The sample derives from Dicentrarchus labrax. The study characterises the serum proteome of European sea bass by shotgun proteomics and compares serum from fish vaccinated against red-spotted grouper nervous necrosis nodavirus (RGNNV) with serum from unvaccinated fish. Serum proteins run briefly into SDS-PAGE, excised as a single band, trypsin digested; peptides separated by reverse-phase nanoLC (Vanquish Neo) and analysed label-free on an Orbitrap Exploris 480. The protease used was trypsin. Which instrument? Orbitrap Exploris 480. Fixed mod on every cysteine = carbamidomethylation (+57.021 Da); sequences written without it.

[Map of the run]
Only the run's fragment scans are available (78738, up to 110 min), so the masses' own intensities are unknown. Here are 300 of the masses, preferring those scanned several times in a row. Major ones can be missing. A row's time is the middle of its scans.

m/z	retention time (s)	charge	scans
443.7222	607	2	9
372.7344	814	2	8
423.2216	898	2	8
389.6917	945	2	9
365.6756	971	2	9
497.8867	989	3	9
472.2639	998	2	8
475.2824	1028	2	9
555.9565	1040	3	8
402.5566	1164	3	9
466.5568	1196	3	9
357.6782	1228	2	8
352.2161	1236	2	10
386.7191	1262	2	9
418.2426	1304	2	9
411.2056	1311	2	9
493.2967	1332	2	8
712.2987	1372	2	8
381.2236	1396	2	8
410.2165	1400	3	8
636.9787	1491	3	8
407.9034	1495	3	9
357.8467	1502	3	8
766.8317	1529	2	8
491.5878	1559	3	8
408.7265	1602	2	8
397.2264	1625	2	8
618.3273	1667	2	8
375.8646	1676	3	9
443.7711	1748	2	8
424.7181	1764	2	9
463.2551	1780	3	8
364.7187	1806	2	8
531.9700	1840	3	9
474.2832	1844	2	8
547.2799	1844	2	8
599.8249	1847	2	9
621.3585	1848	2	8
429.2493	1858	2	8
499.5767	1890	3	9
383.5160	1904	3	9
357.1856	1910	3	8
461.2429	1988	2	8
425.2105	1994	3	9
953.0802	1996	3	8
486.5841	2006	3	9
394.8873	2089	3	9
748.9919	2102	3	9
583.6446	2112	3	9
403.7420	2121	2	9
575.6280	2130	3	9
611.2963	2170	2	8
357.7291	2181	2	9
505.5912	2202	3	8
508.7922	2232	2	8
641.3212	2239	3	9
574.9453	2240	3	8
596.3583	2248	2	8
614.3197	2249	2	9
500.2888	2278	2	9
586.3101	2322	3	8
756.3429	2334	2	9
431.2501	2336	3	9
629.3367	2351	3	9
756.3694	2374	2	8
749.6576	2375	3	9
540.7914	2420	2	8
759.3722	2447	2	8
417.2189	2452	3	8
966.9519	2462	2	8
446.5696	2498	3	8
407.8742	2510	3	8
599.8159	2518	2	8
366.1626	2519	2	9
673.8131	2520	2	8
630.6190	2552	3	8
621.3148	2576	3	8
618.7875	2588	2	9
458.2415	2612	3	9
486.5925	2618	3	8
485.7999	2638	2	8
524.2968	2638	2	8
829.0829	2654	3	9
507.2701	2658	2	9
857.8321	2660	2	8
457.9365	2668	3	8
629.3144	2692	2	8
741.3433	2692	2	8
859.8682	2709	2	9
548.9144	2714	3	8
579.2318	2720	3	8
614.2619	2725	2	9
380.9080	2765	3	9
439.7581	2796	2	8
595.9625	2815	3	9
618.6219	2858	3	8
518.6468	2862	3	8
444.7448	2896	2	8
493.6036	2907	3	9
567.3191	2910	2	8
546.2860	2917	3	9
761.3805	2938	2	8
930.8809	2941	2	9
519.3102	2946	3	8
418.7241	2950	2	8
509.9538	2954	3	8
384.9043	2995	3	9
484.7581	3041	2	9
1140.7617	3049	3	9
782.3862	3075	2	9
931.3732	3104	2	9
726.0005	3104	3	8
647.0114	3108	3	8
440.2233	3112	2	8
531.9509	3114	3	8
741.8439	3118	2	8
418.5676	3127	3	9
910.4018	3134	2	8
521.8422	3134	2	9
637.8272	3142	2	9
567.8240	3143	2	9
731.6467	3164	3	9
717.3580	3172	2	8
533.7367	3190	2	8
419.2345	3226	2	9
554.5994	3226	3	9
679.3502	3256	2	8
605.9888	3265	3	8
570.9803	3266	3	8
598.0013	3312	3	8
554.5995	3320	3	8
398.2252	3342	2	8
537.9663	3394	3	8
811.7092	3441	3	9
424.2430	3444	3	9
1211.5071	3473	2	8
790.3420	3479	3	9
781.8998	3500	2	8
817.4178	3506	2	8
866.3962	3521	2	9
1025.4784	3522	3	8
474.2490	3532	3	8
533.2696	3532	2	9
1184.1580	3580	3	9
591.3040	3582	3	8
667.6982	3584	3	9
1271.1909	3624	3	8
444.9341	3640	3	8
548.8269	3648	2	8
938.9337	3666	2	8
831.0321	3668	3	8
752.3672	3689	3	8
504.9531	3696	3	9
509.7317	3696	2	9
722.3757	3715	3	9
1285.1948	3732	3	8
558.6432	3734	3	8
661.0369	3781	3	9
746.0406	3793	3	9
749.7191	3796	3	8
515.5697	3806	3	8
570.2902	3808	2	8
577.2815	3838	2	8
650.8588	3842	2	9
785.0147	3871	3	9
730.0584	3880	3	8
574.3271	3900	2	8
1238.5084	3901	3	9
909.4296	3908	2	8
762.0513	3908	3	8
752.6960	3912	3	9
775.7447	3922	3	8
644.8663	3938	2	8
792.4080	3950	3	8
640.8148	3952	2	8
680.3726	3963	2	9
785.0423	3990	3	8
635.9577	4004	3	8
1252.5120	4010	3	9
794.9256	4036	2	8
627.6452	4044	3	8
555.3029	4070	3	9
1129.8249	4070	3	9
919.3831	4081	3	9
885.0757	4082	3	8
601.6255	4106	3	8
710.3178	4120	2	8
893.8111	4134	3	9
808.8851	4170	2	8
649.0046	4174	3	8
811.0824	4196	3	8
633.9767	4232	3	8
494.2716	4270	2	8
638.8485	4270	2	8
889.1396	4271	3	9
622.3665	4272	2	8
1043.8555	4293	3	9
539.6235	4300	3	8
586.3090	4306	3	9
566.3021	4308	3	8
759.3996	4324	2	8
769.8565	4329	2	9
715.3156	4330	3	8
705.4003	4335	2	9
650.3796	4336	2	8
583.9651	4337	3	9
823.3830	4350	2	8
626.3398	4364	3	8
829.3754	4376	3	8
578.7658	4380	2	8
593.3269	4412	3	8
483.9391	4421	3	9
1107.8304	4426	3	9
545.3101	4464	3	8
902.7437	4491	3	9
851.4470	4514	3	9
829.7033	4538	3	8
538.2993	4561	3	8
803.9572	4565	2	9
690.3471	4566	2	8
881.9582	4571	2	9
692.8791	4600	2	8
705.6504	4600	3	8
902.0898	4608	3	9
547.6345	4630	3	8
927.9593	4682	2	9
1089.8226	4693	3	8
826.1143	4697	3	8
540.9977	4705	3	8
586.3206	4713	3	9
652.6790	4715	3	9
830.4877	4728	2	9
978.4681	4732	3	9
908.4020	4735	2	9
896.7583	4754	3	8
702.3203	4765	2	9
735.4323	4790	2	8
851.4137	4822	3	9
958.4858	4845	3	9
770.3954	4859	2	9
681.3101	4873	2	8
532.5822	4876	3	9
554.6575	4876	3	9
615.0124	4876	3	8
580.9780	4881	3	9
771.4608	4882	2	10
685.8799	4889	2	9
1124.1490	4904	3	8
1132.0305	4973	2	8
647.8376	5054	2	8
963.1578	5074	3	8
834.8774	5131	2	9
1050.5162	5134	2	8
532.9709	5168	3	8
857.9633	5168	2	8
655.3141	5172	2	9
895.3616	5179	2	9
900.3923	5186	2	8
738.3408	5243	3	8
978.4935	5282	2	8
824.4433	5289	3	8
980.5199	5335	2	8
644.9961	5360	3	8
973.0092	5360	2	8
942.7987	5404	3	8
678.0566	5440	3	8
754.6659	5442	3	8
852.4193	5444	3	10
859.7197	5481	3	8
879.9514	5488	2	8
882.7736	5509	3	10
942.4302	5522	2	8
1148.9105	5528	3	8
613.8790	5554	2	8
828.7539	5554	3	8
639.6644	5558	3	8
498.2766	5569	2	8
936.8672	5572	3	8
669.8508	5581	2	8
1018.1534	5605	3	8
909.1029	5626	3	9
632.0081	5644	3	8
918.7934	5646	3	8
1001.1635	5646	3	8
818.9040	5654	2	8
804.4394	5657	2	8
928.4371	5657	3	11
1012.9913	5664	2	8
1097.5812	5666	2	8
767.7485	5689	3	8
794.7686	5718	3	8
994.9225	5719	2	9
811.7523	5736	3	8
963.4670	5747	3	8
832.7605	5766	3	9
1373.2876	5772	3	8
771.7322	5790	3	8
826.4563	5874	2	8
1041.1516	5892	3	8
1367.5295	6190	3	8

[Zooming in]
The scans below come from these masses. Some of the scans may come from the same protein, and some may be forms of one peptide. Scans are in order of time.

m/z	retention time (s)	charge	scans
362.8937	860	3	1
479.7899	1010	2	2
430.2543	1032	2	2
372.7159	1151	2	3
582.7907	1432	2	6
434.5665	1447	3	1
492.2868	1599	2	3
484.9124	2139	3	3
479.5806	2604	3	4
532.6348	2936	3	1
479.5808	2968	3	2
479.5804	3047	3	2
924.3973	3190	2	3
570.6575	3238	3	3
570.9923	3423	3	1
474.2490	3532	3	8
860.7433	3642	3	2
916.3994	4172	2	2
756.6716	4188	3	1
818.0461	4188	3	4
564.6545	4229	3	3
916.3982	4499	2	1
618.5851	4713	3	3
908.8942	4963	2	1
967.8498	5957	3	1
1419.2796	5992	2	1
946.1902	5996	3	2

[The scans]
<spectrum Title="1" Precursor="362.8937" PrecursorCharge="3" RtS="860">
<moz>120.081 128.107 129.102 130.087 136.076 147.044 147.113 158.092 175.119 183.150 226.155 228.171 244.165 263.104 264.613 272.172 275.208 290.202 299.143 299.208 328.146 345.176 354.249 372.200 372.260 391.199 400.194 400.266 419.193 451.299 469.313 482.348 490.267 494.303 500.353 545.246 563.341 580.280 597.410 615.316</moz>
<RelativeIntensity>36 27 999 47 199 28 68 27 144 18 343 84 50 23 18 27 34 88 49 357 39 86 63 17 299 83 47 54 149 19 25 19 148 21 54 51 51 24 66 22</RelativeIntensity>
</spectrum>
Assignment: VKFDPKPKK
Assignment confidence: 99%
Competing matches: nothing close
Interpreted peaks:
  129.102 y1-H2O
  299.208 y5^2
  372.260 y3
  490.267 b4
  228.171 b2
  391.199 int. KFD
  147.113 y1
  597.410 y5
  354.249 y3-H2O
  500.353 y4
  130.087 y1-NH3
  120.081 imm. F
  275.208 y2
  494.303 y8^2
  482.348 y4-H2O
  451.299 int. PKPK

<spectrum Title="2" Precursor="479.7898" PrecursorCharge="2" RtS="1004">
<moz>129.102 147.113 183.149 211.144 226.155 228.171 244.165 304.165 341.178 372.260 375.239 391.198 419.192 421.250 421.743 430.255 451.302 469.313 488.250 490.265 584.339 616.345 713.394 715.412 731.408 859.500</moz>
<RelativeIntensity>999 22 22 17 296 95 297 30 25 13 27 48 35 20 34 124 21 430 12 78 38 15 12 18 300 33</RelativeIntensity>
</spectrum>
Against scan 1, this peptide measures about 128.09 Da lighter. Shared peaks include that scan's b2, b4 and y1. Shifted by that mass, divided by the ion's charge: that scan's y3 to 244.165 (y2 here), y4 to 372.260 (y3 here), y5 to 469.313 (y4 here), y8^2 to 430.255 (y7^2 here).
Assignment: VKFDPKPK
Assignment confidence: 99%
Competing matches: nothing close
Interpreted peaks:
  129.102 y1-H2O
  469.313 y4
  731.408 y6
  244.165 y2
  226.155 y2-H2O
  430.255 y7^2
  228.171 b2
  490.265 b4
  391.198 int. KFD
  584.339 y5
  421.743 y7-NH3^2
  859.500 y7
  375.239 b3
  147.113 y1
  451.302 y4-H2O
  421.250 y7-H2O^2
  715.412 b6
  211.144 b2-NH3
  372.260 y3
  488.250 int. KFDP
  713.394 y6-H2O

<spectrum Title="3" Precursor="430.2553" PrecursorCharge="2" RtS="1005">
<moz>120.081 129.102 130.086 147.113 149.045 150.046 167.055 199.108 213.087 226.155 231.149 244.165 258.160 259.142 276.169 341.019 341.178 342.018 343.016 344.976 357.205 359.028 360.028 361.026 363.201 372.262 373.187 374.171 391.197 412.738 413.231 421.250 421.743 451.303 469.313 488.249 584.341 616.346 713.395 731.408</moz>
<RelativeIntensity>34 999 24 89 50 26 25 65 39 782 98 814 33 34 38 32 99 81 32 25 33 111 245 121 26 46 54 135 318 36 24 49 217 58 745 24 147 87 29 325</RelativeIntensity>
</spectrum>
Relative to scan 2, this peptide measures about 99.07 Da lighter. Shared peaks include that scan's y1, y2, y3, y4, y5 and y6. Shifted by that mass: scan 2's b3 to 276.169 (b2 here), b4 to 391.197 (b3 here), b6 to 616.346 (b5 here).
Assignment: KFDPKPK
Assignment confidence: 99%
Competing matches: nothing close
Interpreted peaks:
  129.102 y1-H2O
  244.165 y2
  226.155 y2-H2O
  469.313 y4
  731.408 y6
  391.197 b3
  421.743 precursor-NH3^2
  584.341 y5
  374.171 b3-NH3
  147.113 y1
  616.346 b5
  451.303 y4-H2O
  373.187 b3-H2O
  421.250 precursor-H2O^2
  372.262 y3
  213.087 int. DP
  276.169 b2
  120.081 imm. F
  259.142 b2-NH3
  258.160 b2-H2O
  357.205 b6^2
  713.395 b6
  363.201 a3
  488.249 b4
  130.086 y1-NH3

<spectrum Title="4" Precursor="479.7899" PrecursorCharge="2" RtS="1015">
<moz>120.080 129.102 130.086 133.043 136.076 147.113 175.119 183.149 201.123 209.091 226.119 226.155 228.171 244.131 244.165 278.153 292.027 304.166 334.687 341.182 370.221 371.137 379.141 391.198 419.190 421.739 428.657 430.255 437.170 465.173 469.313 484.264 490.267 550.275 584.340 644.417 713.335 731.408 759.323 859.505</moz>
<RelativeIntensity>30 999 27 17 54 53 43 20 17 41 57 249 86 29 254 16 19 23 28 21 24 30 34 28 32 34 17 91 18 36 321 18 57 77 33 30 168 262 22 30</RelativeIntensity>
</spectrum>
The same precursor as scan 2 and at about the same time. Shared peaks include that scan's b4, y1, y2, y4, y5, y6, y7 and y7^2.
Assignment: VKFDPKPK
Assignment confidence: 99%
Competing matches: nothing close
Interpreted peaks:
  129.102 y1-H2O
  469.313 y4
  731.408 y6
  244.165 y2
  226.155 y2-H2O
  430.255 y7^2
  228.171 b2
  490.267 b4
  147.113 y1
  421.739 y7-NH3^2
  584.340 y5
  859.505 y7
  120.080 imm. F
  391.198 int. KFD
  130.086 y1-NH3
  341.182 int. DPK

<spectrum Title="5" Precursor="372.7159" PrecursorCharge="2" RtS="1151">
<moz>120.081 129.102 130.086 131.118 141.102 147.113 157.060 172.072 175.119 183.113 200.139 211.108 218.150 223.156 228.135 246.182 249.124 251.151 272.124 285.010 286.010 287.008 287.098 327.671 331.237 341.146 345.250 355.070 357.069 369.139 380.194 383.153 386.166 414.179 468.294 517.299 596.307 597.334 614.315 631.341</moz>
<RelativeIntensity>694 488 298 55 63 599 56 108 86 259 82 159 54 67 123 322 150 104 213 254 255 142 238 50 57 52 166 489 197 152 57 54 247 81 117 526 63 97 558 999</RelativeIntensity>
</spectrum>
Assignment: LNGDVVK
Assignment confidence: 99%
Competing matches: nothing close
Interpreted peaks:
  631.341 y6
  147.113 y1
  614.315 y6-NH3
  517.299 y5
  129.102 y1-H2O
  246.182 y2
  130.086 y1-NH3
  386.166 int. NGDV
  287.098 int. NGD
  272.124 int. GDV
  345.250 y3
  211.108 b2-NH3
  228.135 b2
  172.072 int. NG
  200.139 a2
  383.153 b4-NH3

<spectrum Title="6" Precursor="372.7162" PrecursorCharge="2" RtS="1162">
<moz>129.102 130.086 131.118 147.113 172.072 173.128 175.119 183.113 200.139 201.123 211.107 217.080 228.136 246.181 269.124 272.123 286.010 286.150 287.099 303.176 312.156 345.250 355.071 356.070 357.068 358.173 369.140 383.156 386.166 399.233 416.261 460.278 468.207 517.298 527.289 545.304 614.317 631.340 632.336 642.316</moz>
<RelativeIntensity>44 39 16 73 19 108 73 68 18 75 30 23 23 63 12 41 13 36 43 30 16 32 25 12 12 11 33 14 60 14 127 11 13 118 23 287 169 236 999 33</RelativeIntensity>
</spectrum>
The same precursor as scan 5 and at about the same time. The peaks in common include that scan's b2, y1, y2, y3, y5 and y6.
Assignment: LNGDVVK
Assignment confidence: 95%
Competing matches: nothing close
Interpreted peaks:
  631.340 y6
  614.317 y6-NH3
  517.298 y5
  147.113 y1
  246.181 y2
  386.166 int. NGDV
  129.102 y1-H2O
  287.099 int. NGD
  272.123 int. GDV
  130.086 y1-NH3
  345.250 y3
  211.107 b2-NH3
  228.136 b2
  200.139 a2
  383.156 b4-NH3
  460.278 y4

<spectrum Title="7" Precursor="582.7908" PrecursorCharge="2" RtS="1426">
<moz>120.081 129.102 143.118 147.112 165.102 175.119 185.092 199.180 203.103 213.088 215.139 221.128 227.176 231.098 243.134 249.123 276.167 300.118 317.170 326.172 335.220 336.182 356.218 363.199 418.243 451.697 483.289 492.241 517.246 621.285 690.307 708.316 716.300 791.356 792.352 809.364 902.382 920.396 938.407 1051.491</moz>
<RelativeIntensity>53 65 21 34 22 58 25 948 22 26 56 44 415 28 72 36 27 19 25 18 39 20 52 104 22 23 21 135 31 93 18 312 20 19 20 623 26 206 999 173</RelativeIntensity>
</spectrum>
Assignment: LLETSEESTR
Assignment confidence: 99%
Competing matches: nothing close
Interpreted peaks:
  938.407 y8
  199.180 a2
  809.364 y7
  227.176 b2
  708.316 y6
  920.396 y8-H2O
  1051.491 y9
  492.241 y4
  363.199 y3
  621.285 y5
  243.134 int. LE
  175.119 y1
  215.139 int. LE-CO
  356.218 b3
  517.246 y9-H2O^2
  231.098 int. ET
  276.167 y2
  213.088 int. ET-H2O
  203.103 int. ET-CO
  792.352 y7-H2O M+1
  791.356 y7-H2O
  690.307 y6-H2O

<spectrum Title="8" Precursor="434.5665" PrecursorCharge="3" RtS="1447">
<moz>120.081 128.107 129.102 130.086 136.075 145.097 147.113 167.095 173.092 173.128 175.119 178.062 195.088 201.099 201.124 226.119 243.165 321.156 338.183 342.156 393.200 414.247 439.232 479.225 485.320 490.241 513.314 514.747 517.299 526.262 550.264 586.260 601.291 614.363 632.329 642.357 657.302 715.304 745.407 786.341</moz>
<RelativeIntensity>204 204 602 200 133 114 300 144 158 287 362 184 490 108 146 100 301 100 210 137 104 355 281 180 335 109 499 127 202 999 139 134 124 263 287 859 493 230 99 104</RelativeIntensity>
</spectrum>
Assignment: GHFSKLN(+0.98)GDVVK
Assignment confidence: 99%
Competing matches: nothing close
Interpreted peaks:
  129.102 y1-H2O
  195.088 b2
  147.113 y1
  173.128 y3^2
  632.329 y6
  120.081 imm. F
  517.299 y5
  130.086 y1-NH3
  479.225 b9^2
  167.095 a2
  342.156 b3
  393.200 b7^2
  745.407 y7

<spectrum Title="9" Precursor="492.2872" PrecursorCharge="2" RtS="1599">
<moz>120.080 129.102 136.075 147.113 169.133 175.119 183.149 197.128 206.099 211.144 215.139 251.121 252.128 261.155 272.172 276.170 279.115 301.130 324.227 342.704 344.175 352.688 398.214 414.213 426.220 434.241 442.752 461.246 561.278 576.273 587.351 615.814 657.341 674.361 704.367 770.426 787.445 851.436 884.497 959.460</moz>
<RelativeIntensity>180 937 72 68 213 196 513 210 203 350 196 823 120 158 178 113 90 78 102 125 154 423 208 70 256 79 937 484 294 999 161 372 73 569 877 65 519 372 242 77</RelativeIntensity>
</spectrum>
Assignment: VPLLYHNK
Assignment confidence: 99%
Competing matches: nothing close
Interpreted peaks:
  442.752 y7^2
  129.102 y1-H2O
  674.361 y5
  787.445 y6
  561.278 y4
  884.497 y7
  169.133 a2
  197.128 b2
  398.214 y3
  261.155 y2
  324.227 int. PLL
  434.241 y7-NH3^2
  657.341 y5-NH3
  136.075 imm. Y
  414.213 int. LYH
  147.113 y1
  770.426 y6-NH3

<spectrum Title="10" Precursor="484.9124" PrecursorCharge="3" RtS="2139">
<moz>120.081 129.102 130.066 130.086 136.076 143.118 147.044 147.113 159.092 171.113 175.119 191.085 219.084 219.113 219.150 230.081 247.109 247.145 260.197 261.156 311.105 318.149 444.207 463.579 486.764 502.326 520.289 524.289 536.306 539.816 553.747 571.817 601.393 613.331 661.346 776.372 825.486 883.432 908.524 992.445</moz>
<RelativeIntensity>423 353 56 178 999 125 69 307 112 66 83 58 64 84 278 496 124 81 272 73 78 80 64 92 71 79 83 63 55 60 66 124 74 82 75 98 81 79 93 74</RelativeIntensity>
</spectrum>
Assignment: YM(+15.99)AVM(+15.99)SHVIELK
Assignment confidence: 99%
Competing matches: nothing close
Interpreted peaks:
  136.076 imm. Y
  129.102 y1-H2O
  147.113 y1
  260.197 y2
  130.086 y1-NH3
  247.109 b2-CH4SO
  571.817 y10^2
  908.524 y8-CH4SO
  463.579 precursor-CH4SO^3
  825.486 y7
  318.149 int. M(+15.99)AV
  502.326 y4
  311.105 b2
  601.393 y5
  486.764 y8^2
  539.816 y10-CH4SO^2
  536.306 y9^2

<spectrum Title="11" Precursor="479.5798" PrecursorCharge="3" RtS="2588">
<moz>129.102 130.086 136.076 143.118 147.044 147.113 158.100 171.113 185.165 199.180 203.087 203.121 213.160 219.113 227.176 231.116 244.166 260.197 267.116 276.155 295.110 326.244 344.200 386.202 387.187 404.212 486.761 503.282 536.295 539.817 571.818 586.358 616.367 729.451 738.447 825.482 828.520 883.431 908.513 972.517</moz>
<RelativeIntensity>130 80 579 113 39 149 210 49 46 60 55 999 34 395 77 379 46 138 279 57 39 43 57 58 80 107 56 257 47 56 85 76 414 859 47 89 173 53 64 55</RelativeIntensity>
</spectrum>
Against scan 10, this peptide measures about 16.00 Da lighter. The peaks in common include that scan's y1, y2, y7, y8^2, y9^2 and y10^2. Moved by the same mass: scan 10's b2 to 295.110.
Assignment: YMAVM(+15.99)SHVIELK
Assignment confidence: 99%
Competing matches: nothing close
Interpreted peaks:
  136.076 imm. Y
  267.116 a2
  147.113 y1
  260.197 y2
  129.102 y1-H2O
  825.482 y7
  571.818 y10^2
  130.086 y1-NH3
  908.513 y8-CH4SO
  486.761 y8^2
  539.817 y10-CH4SO^2
  972.517 y8
  536.295 y9^2
  738.447 y6
  295.110 b2
Likely co-fragmented peptide: MVILVQEK, charge 2, m/z 480.28; its peaks: b2 231.116, y2 276.155, b3 344.200, y3 404.212, y4 503.282, y5 616.367, y6 729.451, y7 828.520

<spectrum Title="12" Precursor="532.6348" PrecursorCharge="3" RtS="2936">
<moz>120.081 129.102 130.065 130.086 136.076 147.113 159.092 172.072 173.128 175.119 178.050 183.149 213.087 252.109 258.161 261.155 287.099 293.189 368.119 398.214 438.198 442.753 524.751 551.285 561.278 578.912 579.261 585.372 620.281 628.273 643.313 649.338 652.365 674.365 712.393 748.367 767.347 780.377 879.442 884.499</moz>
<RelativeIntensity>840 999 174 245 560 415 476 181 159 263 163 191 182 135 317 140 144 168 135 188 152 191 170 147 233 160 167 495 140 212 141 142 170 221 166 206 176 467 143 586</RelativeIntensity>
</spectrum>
Compared with scan 9, the neutral mass is about 612.32 Da heavier. The peaks in common include scan 9's y1, y2, y3, y4, y5, y7 and y7^2.
Assignment: NGDVVKVPLLYHNK
Assignment confidence: 99%
Competing matches: nothing close
Interpreted peaks:
  129.102 y1-H2O
  884.499 y7
  136.076 imm. Y
  147.113 y1
  130.086 y1-NH3
  561.278 y4
  674.365 y5
  442.753 y7^2
  398.214 y3
  172.072 b2
  712.393 b7
  287.099 b3
  261.155 y2

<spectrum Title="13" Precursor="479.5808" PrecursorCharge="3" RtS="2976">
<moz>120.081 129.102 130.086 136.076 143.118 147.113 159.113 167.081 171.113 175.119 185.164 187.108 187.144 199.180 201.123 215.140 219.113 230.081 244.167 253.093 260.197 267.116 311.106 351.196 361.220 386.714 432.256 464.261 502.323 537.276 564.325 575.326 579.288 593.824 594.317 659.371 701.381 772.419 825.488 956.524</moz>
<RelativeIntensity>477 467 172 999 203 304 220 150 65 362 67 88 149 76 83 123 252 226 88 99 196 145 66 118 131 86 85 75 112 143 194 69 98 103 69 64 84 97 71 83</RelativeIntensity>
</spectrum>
The same precursor as scan 11, but 6 min later. A modification may sit on another residue here, which would move the fragments between the two sites. Recurring here: scan 11's y1, y2 and y7.
Assignment: YM(+15.99)AVMSHVIELK
Assignment confidence: 99%
Competing matches: nothing close
Interpreted peaks:
  136.076 imm. Y
  129.102 y1-H2O
  147.113 y1
  260.197 y2
  130.086 y1-NH3
  502.323 y4
  956.524 y8
  825.488 y7
  311.106 b2

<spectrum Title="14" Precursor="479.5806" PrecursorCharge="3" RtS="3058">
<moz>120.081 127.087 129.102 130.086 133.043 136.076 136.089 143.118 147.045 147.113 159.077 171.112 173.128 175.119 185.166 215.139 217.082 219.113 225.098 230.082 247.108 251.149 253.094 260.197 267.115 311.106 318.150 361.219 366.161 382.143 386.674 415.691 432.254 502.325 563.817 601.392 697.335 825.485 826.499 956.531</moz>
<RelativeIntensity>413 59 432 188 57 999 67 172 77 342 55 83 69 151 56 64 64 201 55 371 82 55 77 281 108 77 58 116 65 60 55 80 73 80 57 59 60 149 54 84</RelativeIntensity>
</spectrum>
The same precursor as scan 13. The peaks in common include scan 13's b2, y1, y2, y4, y7 and y8.
Assignment: YM(+15.99)AVMSHVIELK
Assignment confidence: 99%
Competing matches: nothing close
Interpreted peaks:
  136.076 imm. Y
  129.102 y1-H2O
  147.113 y1
  260.197 y2
  130.086 y1-NH3
  143.118 int. AV-CO
  825.485 y7
  361.219 y6-NH3^2
  956.531 y8
  171.112 int. AV
  247.108 b2-CH4SO
  502.325 y4
  311.106 b2
  382.143 b3
  601.392 y5
  318.150 int. M(+15.99)AV
  563.817 y10^2
  225.098 int. SH

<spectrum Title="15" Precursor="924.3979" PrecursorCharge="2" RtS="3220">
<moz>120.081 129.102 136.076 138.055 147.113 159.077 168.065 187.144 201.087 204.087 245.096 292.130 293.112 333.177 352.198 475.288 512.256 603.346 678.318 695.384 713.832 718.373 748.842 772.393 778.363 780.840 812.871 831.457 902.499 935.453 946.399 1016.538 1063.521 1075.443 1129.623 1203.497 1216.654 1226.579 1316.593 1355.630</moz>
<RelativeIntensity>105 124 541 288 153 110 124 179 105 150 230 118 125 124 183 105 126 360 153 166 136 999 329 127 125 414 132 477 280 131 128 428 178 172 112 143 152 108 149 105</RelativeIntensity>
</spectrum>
Assignment: TGEPM(+15.99)LQESM(+15.99)AEFSMK
Assignment confidence: 98%
Competing matches: nothing close
Interpreted peaks:
  780.840 y13^2
  748.842 y13-CH4SO^2
  1075.443 y9
  147.113 y1
  1316.593 y11
  1203.497 y10
  946.399 y8
  512.256 y4
  129.102 y1-H2O
  159.077 b2
  120.081 imm. F

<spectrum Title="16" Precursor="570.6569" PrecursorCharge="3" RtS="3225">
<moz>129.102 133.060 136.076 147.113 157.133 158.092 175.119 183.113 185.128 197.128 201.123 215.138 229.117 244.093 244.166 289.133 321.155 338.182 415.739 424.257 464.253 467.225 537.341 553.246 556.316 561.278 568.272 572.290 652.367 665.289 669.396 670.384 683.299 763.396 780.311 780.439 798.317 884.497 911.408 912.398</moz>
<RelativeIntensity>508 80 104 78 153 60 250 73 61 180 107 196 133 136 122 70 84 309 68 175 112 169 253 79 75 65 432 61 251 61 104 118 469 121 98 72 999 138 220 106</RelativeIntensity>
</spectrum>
Compared with scan 12, this peptide measures about 114.07 Da heavier. The peaks in common include that scan's y1, y4 and y7.
Assignment: LN(+0.98)GDVVKVPLLYHNK
Assignment confidence: 65%
Competing matches: nothing close
Interpreted peaks:
  129.102 y1-H2O
  884.497 y7
  229.117 b2
  201.123 a2
  136.076 imm. Y
  147.113 y1
  561.278 y4

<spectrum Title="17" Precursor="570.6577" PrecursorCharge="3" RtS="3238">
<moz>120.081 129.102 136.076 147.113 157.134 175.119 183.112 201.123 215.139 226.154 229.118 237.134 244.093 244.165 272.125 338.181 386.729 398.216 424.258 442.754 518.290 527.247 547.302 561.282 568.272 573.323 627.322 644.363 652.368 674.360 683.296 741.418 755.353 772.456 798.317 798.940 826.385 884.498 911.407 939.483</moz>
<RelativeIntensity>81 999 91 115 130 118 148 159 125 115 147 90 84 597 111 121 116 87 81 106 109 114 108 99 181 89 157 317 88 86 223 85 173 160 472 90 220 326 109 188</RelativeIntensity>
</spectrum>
Relative to scan 12, this peptide measures about 114.07 Da heavier. Recurring here: scan 12's y1, y3, y4, y5, y7 and y7^2.
Assignment: LN(+0.98)GDVVKVPLLYHNK
Assignment confidence: 99%
Competing matches: nothing close
Interpreted peaks:
  129.102 y1-H2O
  884.498 y7
  201.123 a2
  229.118 b2
  147.113 y1
  442.754 y7^2
  561.282 y4
  136.076 imm. Y
  798.940 y14^2
  398.216 y3
  674.360 y5
  741.418 y13^2

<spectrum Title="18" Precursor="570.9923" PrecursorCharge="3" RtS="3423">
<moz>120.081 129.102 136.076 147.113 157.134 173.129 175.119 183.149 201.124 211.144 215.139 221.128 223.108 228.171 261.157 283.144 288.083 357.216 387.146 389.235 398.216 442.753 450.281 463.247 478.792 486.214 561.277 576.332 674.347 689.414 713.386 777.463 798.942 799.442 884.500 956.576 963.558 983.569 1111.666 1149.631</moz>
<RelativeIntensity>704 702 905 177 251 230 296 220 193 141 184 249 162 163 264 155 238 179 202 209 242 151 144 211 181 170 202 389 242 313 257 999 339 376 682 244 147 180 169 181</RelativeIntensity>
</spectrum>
Assignment: LN(+0.98)GDVVKVPLLYHNK with an M+1 precursor
Assignment confidence: 90%
Competing matches: nothing close
Interpreted peaks:
  136.076 imm. Y
  129.102 y1-H2O
  884.500 y7
  799.442 y14^2 M+1
  798.942 y14^2
  261.157 y2
  398.216 y3
  288.083 int. N(+0.98)GD
  561.277 y4
  201.124 a2
  983.569 y8
  147.113 y1
  1111.666 y9
  442.753 y7^2

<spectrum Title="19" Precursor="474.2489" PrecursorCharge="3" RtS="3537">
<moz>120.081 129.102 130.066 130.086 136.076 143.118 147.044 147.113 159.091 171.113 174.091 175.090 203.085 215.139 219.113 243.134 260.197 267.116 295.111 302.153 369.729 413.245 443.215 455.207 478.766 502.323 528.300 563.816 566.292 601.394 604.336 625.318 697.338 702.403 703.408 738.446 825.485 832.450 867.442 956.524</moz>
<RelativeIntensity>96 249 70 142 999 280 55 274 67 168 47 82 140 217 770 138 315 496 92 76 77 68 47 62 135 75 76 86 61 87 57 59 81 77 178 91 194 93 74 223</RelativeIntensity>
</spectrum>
Relative to scan 11, the neutral mass is about 15.99 Da lighter. Recurring here: scan 11's b2, y1, y2, y6 and y7. Shifted by that mass, divided by the ion's charge: scan 11's y8 to 956.524, y8^2 to 478.766, y9^2 to 528.300, y10^2 to 563.816.
Assignment: YMAVMSHVIELK
Assignment confidence: 99%
Competing matches: nothing close
Interpreted peaks:
  136.076 imm. Y
  267.116 a2
  260.197 y2
  143.118 int. AV-CO
  147.113 y1
  129.102 y1-H2O
  956.524 y8
  215.139 int. IE-CO
  825.485 y7
  171.113 int. AV
  130.086 y1-NH3
  203.085 int. MA
  243.134 int. IE
  478.766 y8^2
  295.111 b2
  738.446 y6
  601.394 y5
  563.816 y10^2
  175.090 int. MA-CO
  369.729 y6^2
  302.153 int. MAV
  528.300 y9^2
  502.323 y4
  413.245 y7^2
  455.207 int. VMSH

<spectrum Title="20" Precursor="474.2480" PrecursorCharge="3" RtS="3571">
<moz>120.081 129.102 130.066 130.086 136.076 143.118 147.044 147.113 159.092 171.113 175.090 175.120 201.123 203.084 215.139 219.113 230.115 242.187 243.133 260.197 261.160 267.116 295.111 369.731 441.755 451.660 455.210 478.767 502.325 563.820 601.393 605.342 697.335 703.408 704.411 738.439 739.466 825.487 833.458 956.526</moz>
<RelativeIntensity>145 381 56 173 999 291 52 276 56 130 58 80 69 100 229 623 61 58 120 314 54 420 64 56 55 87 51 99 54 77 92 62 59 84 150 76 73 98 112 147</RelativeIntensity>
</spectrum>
Same precursor as scan 19. Shared peaks include that scan's y2, y4, y5, y6^2, y7, y8, y8^2 and y10^2.
Assignment: YMAVMSHVIELK
Assignment confidence: 99%
Competing matches: nothing close
Interpreted peaks:
  136.076 imm. Y
  267.116 a2
  129.102 y1-H2O
  260.197 y2
  143.118 int. AV-CO
  147.113 y1
  215.139 int. IE-CO
  130.086 y1-NH3
  956.526 y8
  171.113 int. AV
  243.133 int. IE
  203.084 int. MA
  478.767 y8^2
  825.487 y7
  601.393 y5
  563.820 y10^2
  295.111 b2
  175.090 int. MA-CO
  242.187 y2-H2O
  369.731 y6^2
  502.325 y4
  455.210 int. VMSH

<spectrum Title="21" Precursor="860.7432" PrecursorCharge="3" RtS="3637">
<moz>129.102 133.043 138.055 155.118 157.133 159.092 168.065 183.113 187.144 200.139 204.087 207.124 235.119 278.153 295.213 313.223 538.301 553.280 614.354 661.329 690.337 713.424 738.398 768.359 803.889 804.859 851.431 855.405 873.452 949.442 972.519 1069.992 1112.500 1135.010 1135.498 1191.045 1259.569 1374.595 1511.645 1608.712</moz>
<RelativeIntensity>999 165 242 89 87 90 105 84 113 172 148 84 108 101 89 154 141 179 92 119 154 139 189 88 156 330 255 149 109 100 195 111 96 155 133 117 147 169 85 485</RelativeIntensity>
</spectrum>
Assignment: KAIETAVCVPHDFYCVHFQMK
Assignment confidence: 99%
Competing matches: nothing close
Interpreted peaks:
  129.102 y1-H2O
  1608.712 y12
  804.859 y12^2
  972.519 b9
  553.280 y4
  200.139 b2
  1374.595 y10
  133.043 imm. C(cam)
  690.337 y5
  313.223 b3
  1259.569 y9
  713.424 b7
  661.329 b12^2
  1191.045 y19^2
  1069.992 y17^2
  873.452 b8
  235.119 int. PH
  278.153 y2
  949.442 y7
  1112.500 y8
  614.354 b6
  295.213 b3-H2O
  1511.645 y11
  207.124 int. PH-CO
  183.113 b2-NH3

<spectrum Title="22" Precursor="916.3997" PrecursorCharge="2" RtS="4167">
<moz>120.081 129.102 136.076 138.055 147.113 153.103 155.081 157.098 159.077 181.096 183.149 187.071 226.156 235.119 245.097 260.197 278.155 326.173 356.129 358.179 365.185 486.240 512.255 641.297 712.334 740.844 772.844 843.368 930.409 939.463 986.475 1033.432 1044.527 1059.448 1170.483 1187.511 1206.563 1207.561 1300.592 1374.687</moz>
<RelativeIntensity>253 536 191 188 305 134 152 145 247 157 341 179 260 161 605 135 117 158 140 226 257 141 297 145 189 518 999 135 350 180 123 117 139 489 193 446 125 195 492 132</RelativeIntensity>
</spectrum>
Relative to scan 15, the neutral mass is about 16.00 Da lighter. Recurring here: that scan's b2, y1 and y4. Shifted by that mass, divided by the ion's charge: that scan's y8 to 930.409, y9 to 1059.448, y10 to 1187.511, y11 to 1300.592, y13^2 to 772.844.
Assignment: TGEPM(+15.99)LQESMAEFSMK
Assignment confidence: 99%
Competing matches: nothing close
Interpreted peaks:
  772.844 y13^2
  245.097 int. PM(+15.99)
  129.102 y1-H2O
  740.844 y13-CH4SO^2
  1300.592 y11
  1059.448 y9
  1187.511 y10
  930.409 y8
  147.113 y1
  512.255 y4
  365.185 y3
  120.081 imm. F
  159.077 b2
  358.179 int. PM(+15.99)L
  1170.483 y10-NH3
  712.334 y6
  187.071 int. GE
  641.297 y5
  486.240 int. PM(+15.99)LQ
  843.368 y7
  278.155 y2

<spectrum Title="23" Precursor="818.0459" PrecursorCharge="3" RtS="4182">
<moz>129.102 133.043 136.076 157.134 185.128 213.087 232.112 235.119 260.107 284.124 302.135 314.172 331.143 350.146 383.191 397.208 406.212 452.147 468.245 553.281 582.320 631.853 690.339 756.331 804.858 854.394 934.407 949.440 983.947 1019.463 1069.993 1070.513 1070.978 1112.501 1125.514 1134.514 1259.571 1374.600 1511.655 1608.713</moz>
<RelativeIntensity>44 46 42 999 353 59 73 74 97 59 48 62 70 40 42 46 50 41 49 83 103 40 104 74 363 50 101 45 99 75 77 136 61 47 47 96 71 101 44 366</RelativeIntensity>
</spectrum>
Compared with scan 21, the neutral mass is about 128.09 Da lighter. Recurring here: scan 21's y7, y8, y9, y10, y11, y12, y12^2 and y17^2. Moved by the same mass: that scan's b3 to 185.128 (b2 here).
Assignment: AIETAVCVPHDFYCVHFQMK
Assignment confidence: 99%
Competing matches: nothing close
Interpreted peaks:
  157.134 a2
  1608.713 y12
  804.858 y12^2
  185.128 b2
  690.339 y5
  934.407 y14^2
  1374.600 y10
  983.947 y15^2
  260.107 int. VC
  1134.514 y18^2
  553.281 y4
  1069.993 y17^2
  1019.463 y16^2
  756.331 y11^2
  235.119 int. PH
  232.112 int. VC-CO
  1259.571 y9
  331.143 int. AVC
  314.172 b3
  284.124 int. ETA-H2O
  406.212 y3
  854.394 y13^2
  468.245 b5-H2O
  302.135 int. ETA
  1112.501 y8
  397.208 b4-H2O
  133.043 imm. C(cam)
  949.440 y7
  129.102 y1-H2O
  1511.655 y11
  136.076 imm. Y
  350.146 int. PHD

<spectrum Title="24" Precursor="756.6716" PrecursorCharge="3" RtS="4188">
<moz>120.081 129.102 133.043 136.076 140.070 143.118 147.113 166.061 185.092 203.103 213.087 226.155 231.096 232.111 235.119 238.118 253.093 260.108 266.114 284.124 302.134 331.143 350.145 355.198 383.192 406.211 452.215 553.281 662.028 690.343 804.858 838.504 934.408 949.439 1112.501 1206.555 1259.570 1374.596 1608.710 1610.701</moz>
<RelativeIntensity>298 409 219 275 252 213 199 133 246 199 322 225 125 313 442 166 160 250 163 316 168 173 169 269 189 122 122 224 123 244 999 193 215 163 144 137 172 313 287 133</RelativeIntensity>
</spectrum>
Compared with scan 23, the neutral mass is about 184.12 Da lighter. Recurring here: that scan's y5, y7, y8, y9, y10, y12, y12^2 and y14^2.
Assignment: ETAVCVPHDFYCVHFQMK
Assignment confidence: 99%
Competing matches: nothing close
Interpreted peaks:
  804.858 y12^2
  235.119 int. PH
  129.102 y1-H2O
  213.087 b2-H2O
  284.124 b3-H2O
  1374.596 y10
  232.111 int. VC-CO
  120.081 imm. F
  1608.710 y12
  136.076 imm. Y
  260.108 int. VC
  690.343 y5
  553.281 y4
  133.043 imm. C(cam)
  934.408 y14^2
  147.113 y1
  203.103 a2
  383.192 b4-H2O
  331.143 int. AVC
  1259.570 y9
  350.145 int. PHD
  302.134 b3
  949.439 y7
  253.093 int. HD
  1112.501 y8
  231.096 b2
  406.211 y3

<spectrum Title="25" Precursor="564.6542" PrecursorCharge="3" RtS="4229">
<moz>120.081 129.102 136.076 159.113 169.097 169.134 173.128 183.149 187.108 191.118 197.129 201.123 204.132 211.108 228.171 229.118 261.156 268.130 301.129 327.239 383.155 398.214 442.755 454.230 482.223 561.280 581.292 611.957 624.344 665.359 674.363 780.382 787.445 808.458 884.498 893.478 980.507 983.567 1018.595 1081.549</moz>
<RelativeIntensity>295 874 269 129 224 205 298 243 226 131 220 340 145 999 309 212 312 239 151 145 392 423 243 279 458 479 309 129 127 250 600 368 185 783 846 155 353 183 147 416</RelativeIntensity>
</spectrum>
Relative to scan 17, the neutral mass is about 18.01 Da lighter. The peaks in common include that scan's y3, y4, y5, y7 and y7^2. Moved by the same mass: that scan's b2 to 211.108.
Assignment: LN(-17.03)GDVVKVPLLYHNK
Assignment confidence: 75%
Competing matches: nothing close
Interpreted peaks:
  211.108 b2
  129.102 y1-H2O
  884.498 y7
  808.458 b8
  674.363 y5
  561.280 y4
  482.223 b5
  398.214 y3
  383.155 b4
  261.156 y2
  228.171 int. VK
  581.292 b6
  454.230 a5
  136.076 imm. Y
  442.755 y7^2
  268.130 b3
  197.129 int. VP
  169.134 int. VP-CO
  787.445 y6
  983.567 y8
  301.129 int. YH
  1018.595 b10
  327.239 int. VVK

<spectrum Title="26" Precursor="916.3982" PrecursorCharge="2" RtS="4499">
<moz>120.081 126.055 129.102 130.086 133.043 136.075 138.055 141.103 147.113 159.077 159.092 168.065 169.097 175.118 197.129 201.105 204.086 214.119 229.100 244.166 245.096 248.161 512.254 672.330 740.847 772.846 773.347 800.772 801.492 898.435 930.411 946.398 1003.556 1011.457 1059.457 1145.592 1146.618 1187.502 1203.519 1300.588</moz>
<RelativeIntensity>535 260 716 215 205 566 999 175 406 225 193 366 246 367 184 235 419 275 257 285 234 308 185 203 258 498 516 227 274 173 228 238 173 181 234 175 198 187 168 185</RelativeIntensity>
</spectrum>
Same precursor as scan 22, but 6 min later. Shared peaks include that scan's b2, y1, y4, y8, y9, y10, y11 and y13^2.
Assignment: TGEPM(+15.99)LQESMAEFSMK
Assignment confidence: 99%
Competing matches: nothing close
Interpreted peaks:
  129.102 y1-H2O
  120.081 imm. F
  773.347 b7
  772.846 y13^2
  147.113 y1
  740.847 y13-CH4SO^2
  1059.457 y9
  930.411 y8
  159.077 b2
  130.086 y1-NH3
  1187.502 y10
  1300.588 y11
  512.254 y4

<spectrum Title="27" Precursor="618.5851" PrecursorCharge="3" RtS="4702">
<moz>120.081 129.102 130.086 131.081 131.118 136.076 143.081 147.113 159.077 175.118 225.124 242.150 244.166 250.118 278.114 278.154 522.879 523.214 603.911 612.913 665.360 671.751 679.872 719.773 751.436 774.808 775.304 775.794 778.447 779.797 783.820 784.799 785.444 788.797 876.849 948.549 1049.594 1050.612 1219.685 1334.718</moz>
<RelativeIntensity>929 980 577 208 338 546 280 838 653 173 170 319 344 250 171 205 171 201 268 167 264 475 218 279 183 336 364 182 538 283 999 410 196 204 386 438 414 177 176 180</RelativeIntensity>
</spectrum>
Assignment: TGEPMLQESMAEFSMK and a calcium ion in place of two protons (+37.947 Da), position not fixed by the fragments
Assignment confidence: 40%
Competing matches: nothing close
Interpreted peaks:
  783.820 y13^2
  129.102 y1-H2O
  120.081 imm. F
  147.113 y1
  159.077 b2
  130.086 y1-NH3
  876.849 y15^2
  775.304 y13-NH3^2
  774.808 y13-H2O^2
  131.081 a2
  278.154 y2
  523.214 y13^3 M+1
  522.879 y13^3
  612.913 precursor-NH3^3

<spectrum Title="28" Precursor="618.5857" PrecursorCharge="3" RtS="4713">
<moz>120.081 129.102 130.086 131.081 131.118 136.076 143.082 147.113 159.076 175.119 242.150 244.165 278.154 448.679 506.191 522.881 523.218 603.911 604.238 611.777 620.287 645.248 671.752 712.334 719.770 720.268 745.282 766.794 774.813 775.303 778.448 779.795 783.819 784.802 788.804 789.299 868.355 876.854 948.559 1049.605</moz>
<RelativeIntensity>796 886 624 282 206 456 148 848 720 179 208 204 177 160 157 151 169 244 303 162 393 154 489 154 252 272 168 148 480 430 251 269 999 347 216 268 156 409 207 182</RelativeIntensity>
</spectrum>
Assignment: TGEPMLQESMAEFSMK, carrying a calcium ion in place of two protons (+37.947 Da) at an undetermined site
Assignment confidence: 40%
Competing matches: nothing close
Interpreted peaks:
  783.819 y13^2
  129.102 y1-H2O
  147.113 y1
  120.081 imm. F
  159.076 b2
  130.086 y1-NH3
  774.813 y13-H2O^2
  775.303 y13-NH3^2
  876.854 y15^2
  131.081 a2
  242.150 int. LQ
  278.154 y2
  523.218 y13^3 M+1
  712.334 y6
  522.881 y13^3

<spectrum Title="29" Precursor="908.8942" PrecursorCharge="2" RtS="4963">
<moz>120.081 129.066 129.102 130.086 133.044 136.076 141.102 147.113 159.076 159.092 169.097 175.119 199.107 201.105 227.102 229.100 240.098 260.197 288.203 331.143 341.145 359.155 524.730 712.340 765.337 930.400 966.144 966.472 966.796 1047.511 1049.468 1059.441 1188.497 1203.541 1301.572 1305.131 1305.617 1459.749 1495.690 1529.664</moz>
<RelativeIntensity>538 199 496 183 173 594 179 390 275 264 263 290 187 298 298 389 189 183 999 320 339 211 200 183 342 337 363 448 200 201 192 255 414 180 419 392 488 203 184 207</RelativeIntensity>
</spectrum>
Relative to scan 26, this peptide measures about 15.01 Da lighter. The peaks in common include that scan's b2, y1, y8 and y9. Shifted by that mass, divided by the ion's charge: scan 26's y13^2 to 765.337.
Assignment: TGEPMLQ(+0.98)ESMAEFSMK
Assignment confidence: 99%
Competing matches: nothing close
Interpreted peaks:
  120.081 imm. F
  129.102 y1-H2O
  1301.572 y11
  1188.497 y10
  147.113 y1
  765.337 y13^2
  930.400 y8
  159.076 b2
  1059.441 y9
  1529.664 y13
  712.340 y6
  130.086 y1-NH3

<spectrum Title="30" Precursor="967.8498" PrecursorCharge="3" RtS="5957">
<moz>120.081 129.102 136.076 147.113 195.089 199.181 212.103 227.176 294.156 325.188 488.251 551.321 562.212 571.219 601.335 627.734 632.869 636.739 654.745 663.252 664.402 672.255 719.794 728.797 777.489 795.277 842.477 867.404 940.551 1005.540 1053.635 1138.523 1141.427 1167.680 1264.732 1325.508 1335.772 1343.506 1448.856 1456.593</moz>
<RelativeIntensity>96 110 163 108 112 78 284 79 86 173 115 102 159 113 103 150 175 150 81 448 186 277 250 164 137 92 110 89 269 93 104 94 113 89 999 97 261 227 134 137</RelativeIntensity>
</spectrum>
Assignment: none found

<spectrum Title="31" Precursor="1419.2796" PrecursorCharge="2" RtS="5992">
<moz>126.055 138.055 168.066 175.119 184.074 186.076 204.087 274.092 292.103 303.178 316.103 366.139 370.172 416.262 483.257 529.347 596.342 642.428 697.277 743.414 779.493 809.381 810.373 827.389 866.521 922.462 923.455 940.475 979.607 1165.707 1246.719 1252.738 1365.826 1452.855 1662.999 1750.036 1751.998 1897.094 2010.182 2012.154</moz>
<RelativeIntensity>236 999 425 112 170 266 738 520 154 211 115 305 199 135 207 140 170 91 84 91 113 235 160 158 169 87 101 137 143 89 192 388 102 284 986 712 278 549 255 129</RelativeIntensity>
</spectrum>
Assignment: ESQPSANLLFSPISISSVLSHLLLGAR with an M+1 precursor
Assignment confidence: 99%
Competing matches: nothing close
Interpreted peaks:
  1662.999 y16
  1750.036 y17
  1897.094 y18
  1252.738 y12
  1452.855 y14
  2010.182 y19
  809.381 b8-H2O
  303.178 y3
  483.257 int. PSANL
  370.172 int. PSAN
  1246.719 y24^2
  596.342 int. PSANLL
  866.521 y8
  827.389 b8
  979.607 y9
  529.347 y5
  940.475 b9
  416.262 y4
  779.493 y7
  175.119 y1
  1365.826 y13
  923.455 b9-NH3
  642.428 y6
  1165.707 y11
  922.462 b9-H2O
  697.277 b7-NH3

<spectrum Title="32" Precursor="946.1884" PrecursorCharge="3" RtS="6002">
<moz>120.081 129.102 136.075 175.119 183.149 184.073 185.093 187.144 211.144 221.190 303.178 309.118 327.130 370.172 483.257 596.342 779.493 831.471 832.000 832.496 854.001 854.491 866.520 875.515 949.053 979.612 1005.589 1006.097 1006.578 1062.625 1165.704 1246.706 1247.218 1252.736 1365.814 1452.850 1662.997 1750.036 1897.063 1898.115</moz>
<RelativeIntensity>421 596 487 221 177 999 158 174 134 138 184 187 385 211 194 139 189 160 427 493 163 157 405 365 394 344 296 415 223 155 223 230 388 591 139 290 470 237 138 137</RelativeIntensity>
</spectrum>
Assignment: ESQPSANLLFSPISISSVLSHLLLGAR
Assignment confidence: 99%
Competing matches: nothing close
Interpreted peaks:
  1252.736 y12
  832.496 y16^2 M+1
  1662.997 y16
  832.000 y16^2
  120.081 imm. F
  1006.097 y19^2 M+1
  866.520 y8
  949.053 y18^2
  1247.218 y24^2 M+1
  327.130 b3-H2O
  875.515 y17^2
  979.612 y9
  1005.589 y19^2
  1452.850 y14
  1750.036 y17
  1246.706 y24^2
  1165.704 y11
  175.119 y1
  370.172 int. PSAN
  483.257 int. PSANL
  779.493 y7
  303.178 y3
  183.149 int. PI-CO
  185.093 int. PS
  596.342 int. PSANLL
  1365.814 y13
  1897.063 y18
  211.144 int. PI

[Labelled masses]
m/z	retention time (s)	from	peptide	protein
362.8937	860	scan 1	VKFDPKPKK	serping1
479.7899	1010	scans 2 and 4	VKFDPKPK	serping1
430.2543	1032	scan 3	KFDPKPK	serping1
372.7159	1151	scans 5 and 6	LNGDVVK	serping1
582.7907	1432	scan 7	LLETSEESTR	serping1
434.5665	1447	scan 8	GHFSKLN(+0.98)GDVVK	serping1
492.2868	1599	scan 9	VPLLYHNK	serping1
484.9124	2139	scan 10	YM(+15.99)AVM(+15.99)SHVIELK	serping1
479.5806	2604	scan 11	YMAVM(+15.99)SHVIELK	serping1
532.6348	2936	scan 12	NGDVVKVPLLYHNK	serping1
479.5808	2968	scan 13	YM(+15.99)AVMSHVIELK	serping1
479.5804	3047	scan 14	YM(+15.99)AVMSHVIELK	serping1
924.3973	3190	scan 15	TGEPM(+15.99)LQESM(+15.99)AEFSMK	serping1
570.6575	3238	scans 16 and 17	LN(+0.98)GDVVKVPLLYHNK	serping1
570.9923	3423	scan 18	LN(+0.98)GDVVKVPLLYHNK with an M+1 precursor	serping1
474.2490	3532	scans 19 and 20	YMAVMSHVIELK	serping1
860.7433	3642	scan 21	KAIETAVCVPHDFYCVHFQMK	serping1
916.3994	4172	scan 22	TGEPM(+15.99)LQESMAEFSMK	serping1
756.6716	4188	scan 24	ETAVCVPHDFYCVHFQMK	serping1
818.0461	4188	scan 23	AIETAVCVPHDFYCVHFQMK	serping1
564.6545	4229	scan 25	LN(-17.03)GDVVKVPLLYHNK (uncertain)	serping1, if the peptide is right
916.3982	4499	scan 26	TGEPM(+15.99)LQESMAEFSMK	serping1
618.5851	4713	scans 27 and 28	TGEPMLQESMAEFSMK and a calcium ion in place of two protons (+37.947 Da), position not fixed by the fragments (only a guess)	serping1, if the peptide is right
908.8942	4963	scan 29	TGEPMLQ(+0.98)ESMAEFSMK	serping1
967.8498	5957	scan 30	unlabelled	-
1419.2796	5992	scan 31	ESQPSANLLFSPISISSVLSHLLLGAR with an M+1 precursor	serping1
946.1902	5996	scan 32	ESQPSANLLFSPISISSVLSHLLLGAR	serping1

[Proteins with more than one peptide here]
- Scans 1, 2, 3, 4, 5, 6, 7, 8, 9, 10, 11, 12, 13, 14, 15, 17, 18, 19, 20, 21, 22, 23, 24, 26, 29, 31 and 32: 15 peptides of Serpin peptidase inhibitor, clade G (C1 inhibitor), member 1 (serping1, A0A8C4IUI1). These scans cover residues 234-249, 256-282, 287-307, 350-359 and 400-440 of its 598 residues. Scans 16, 25, 27 and 28 may belong here too.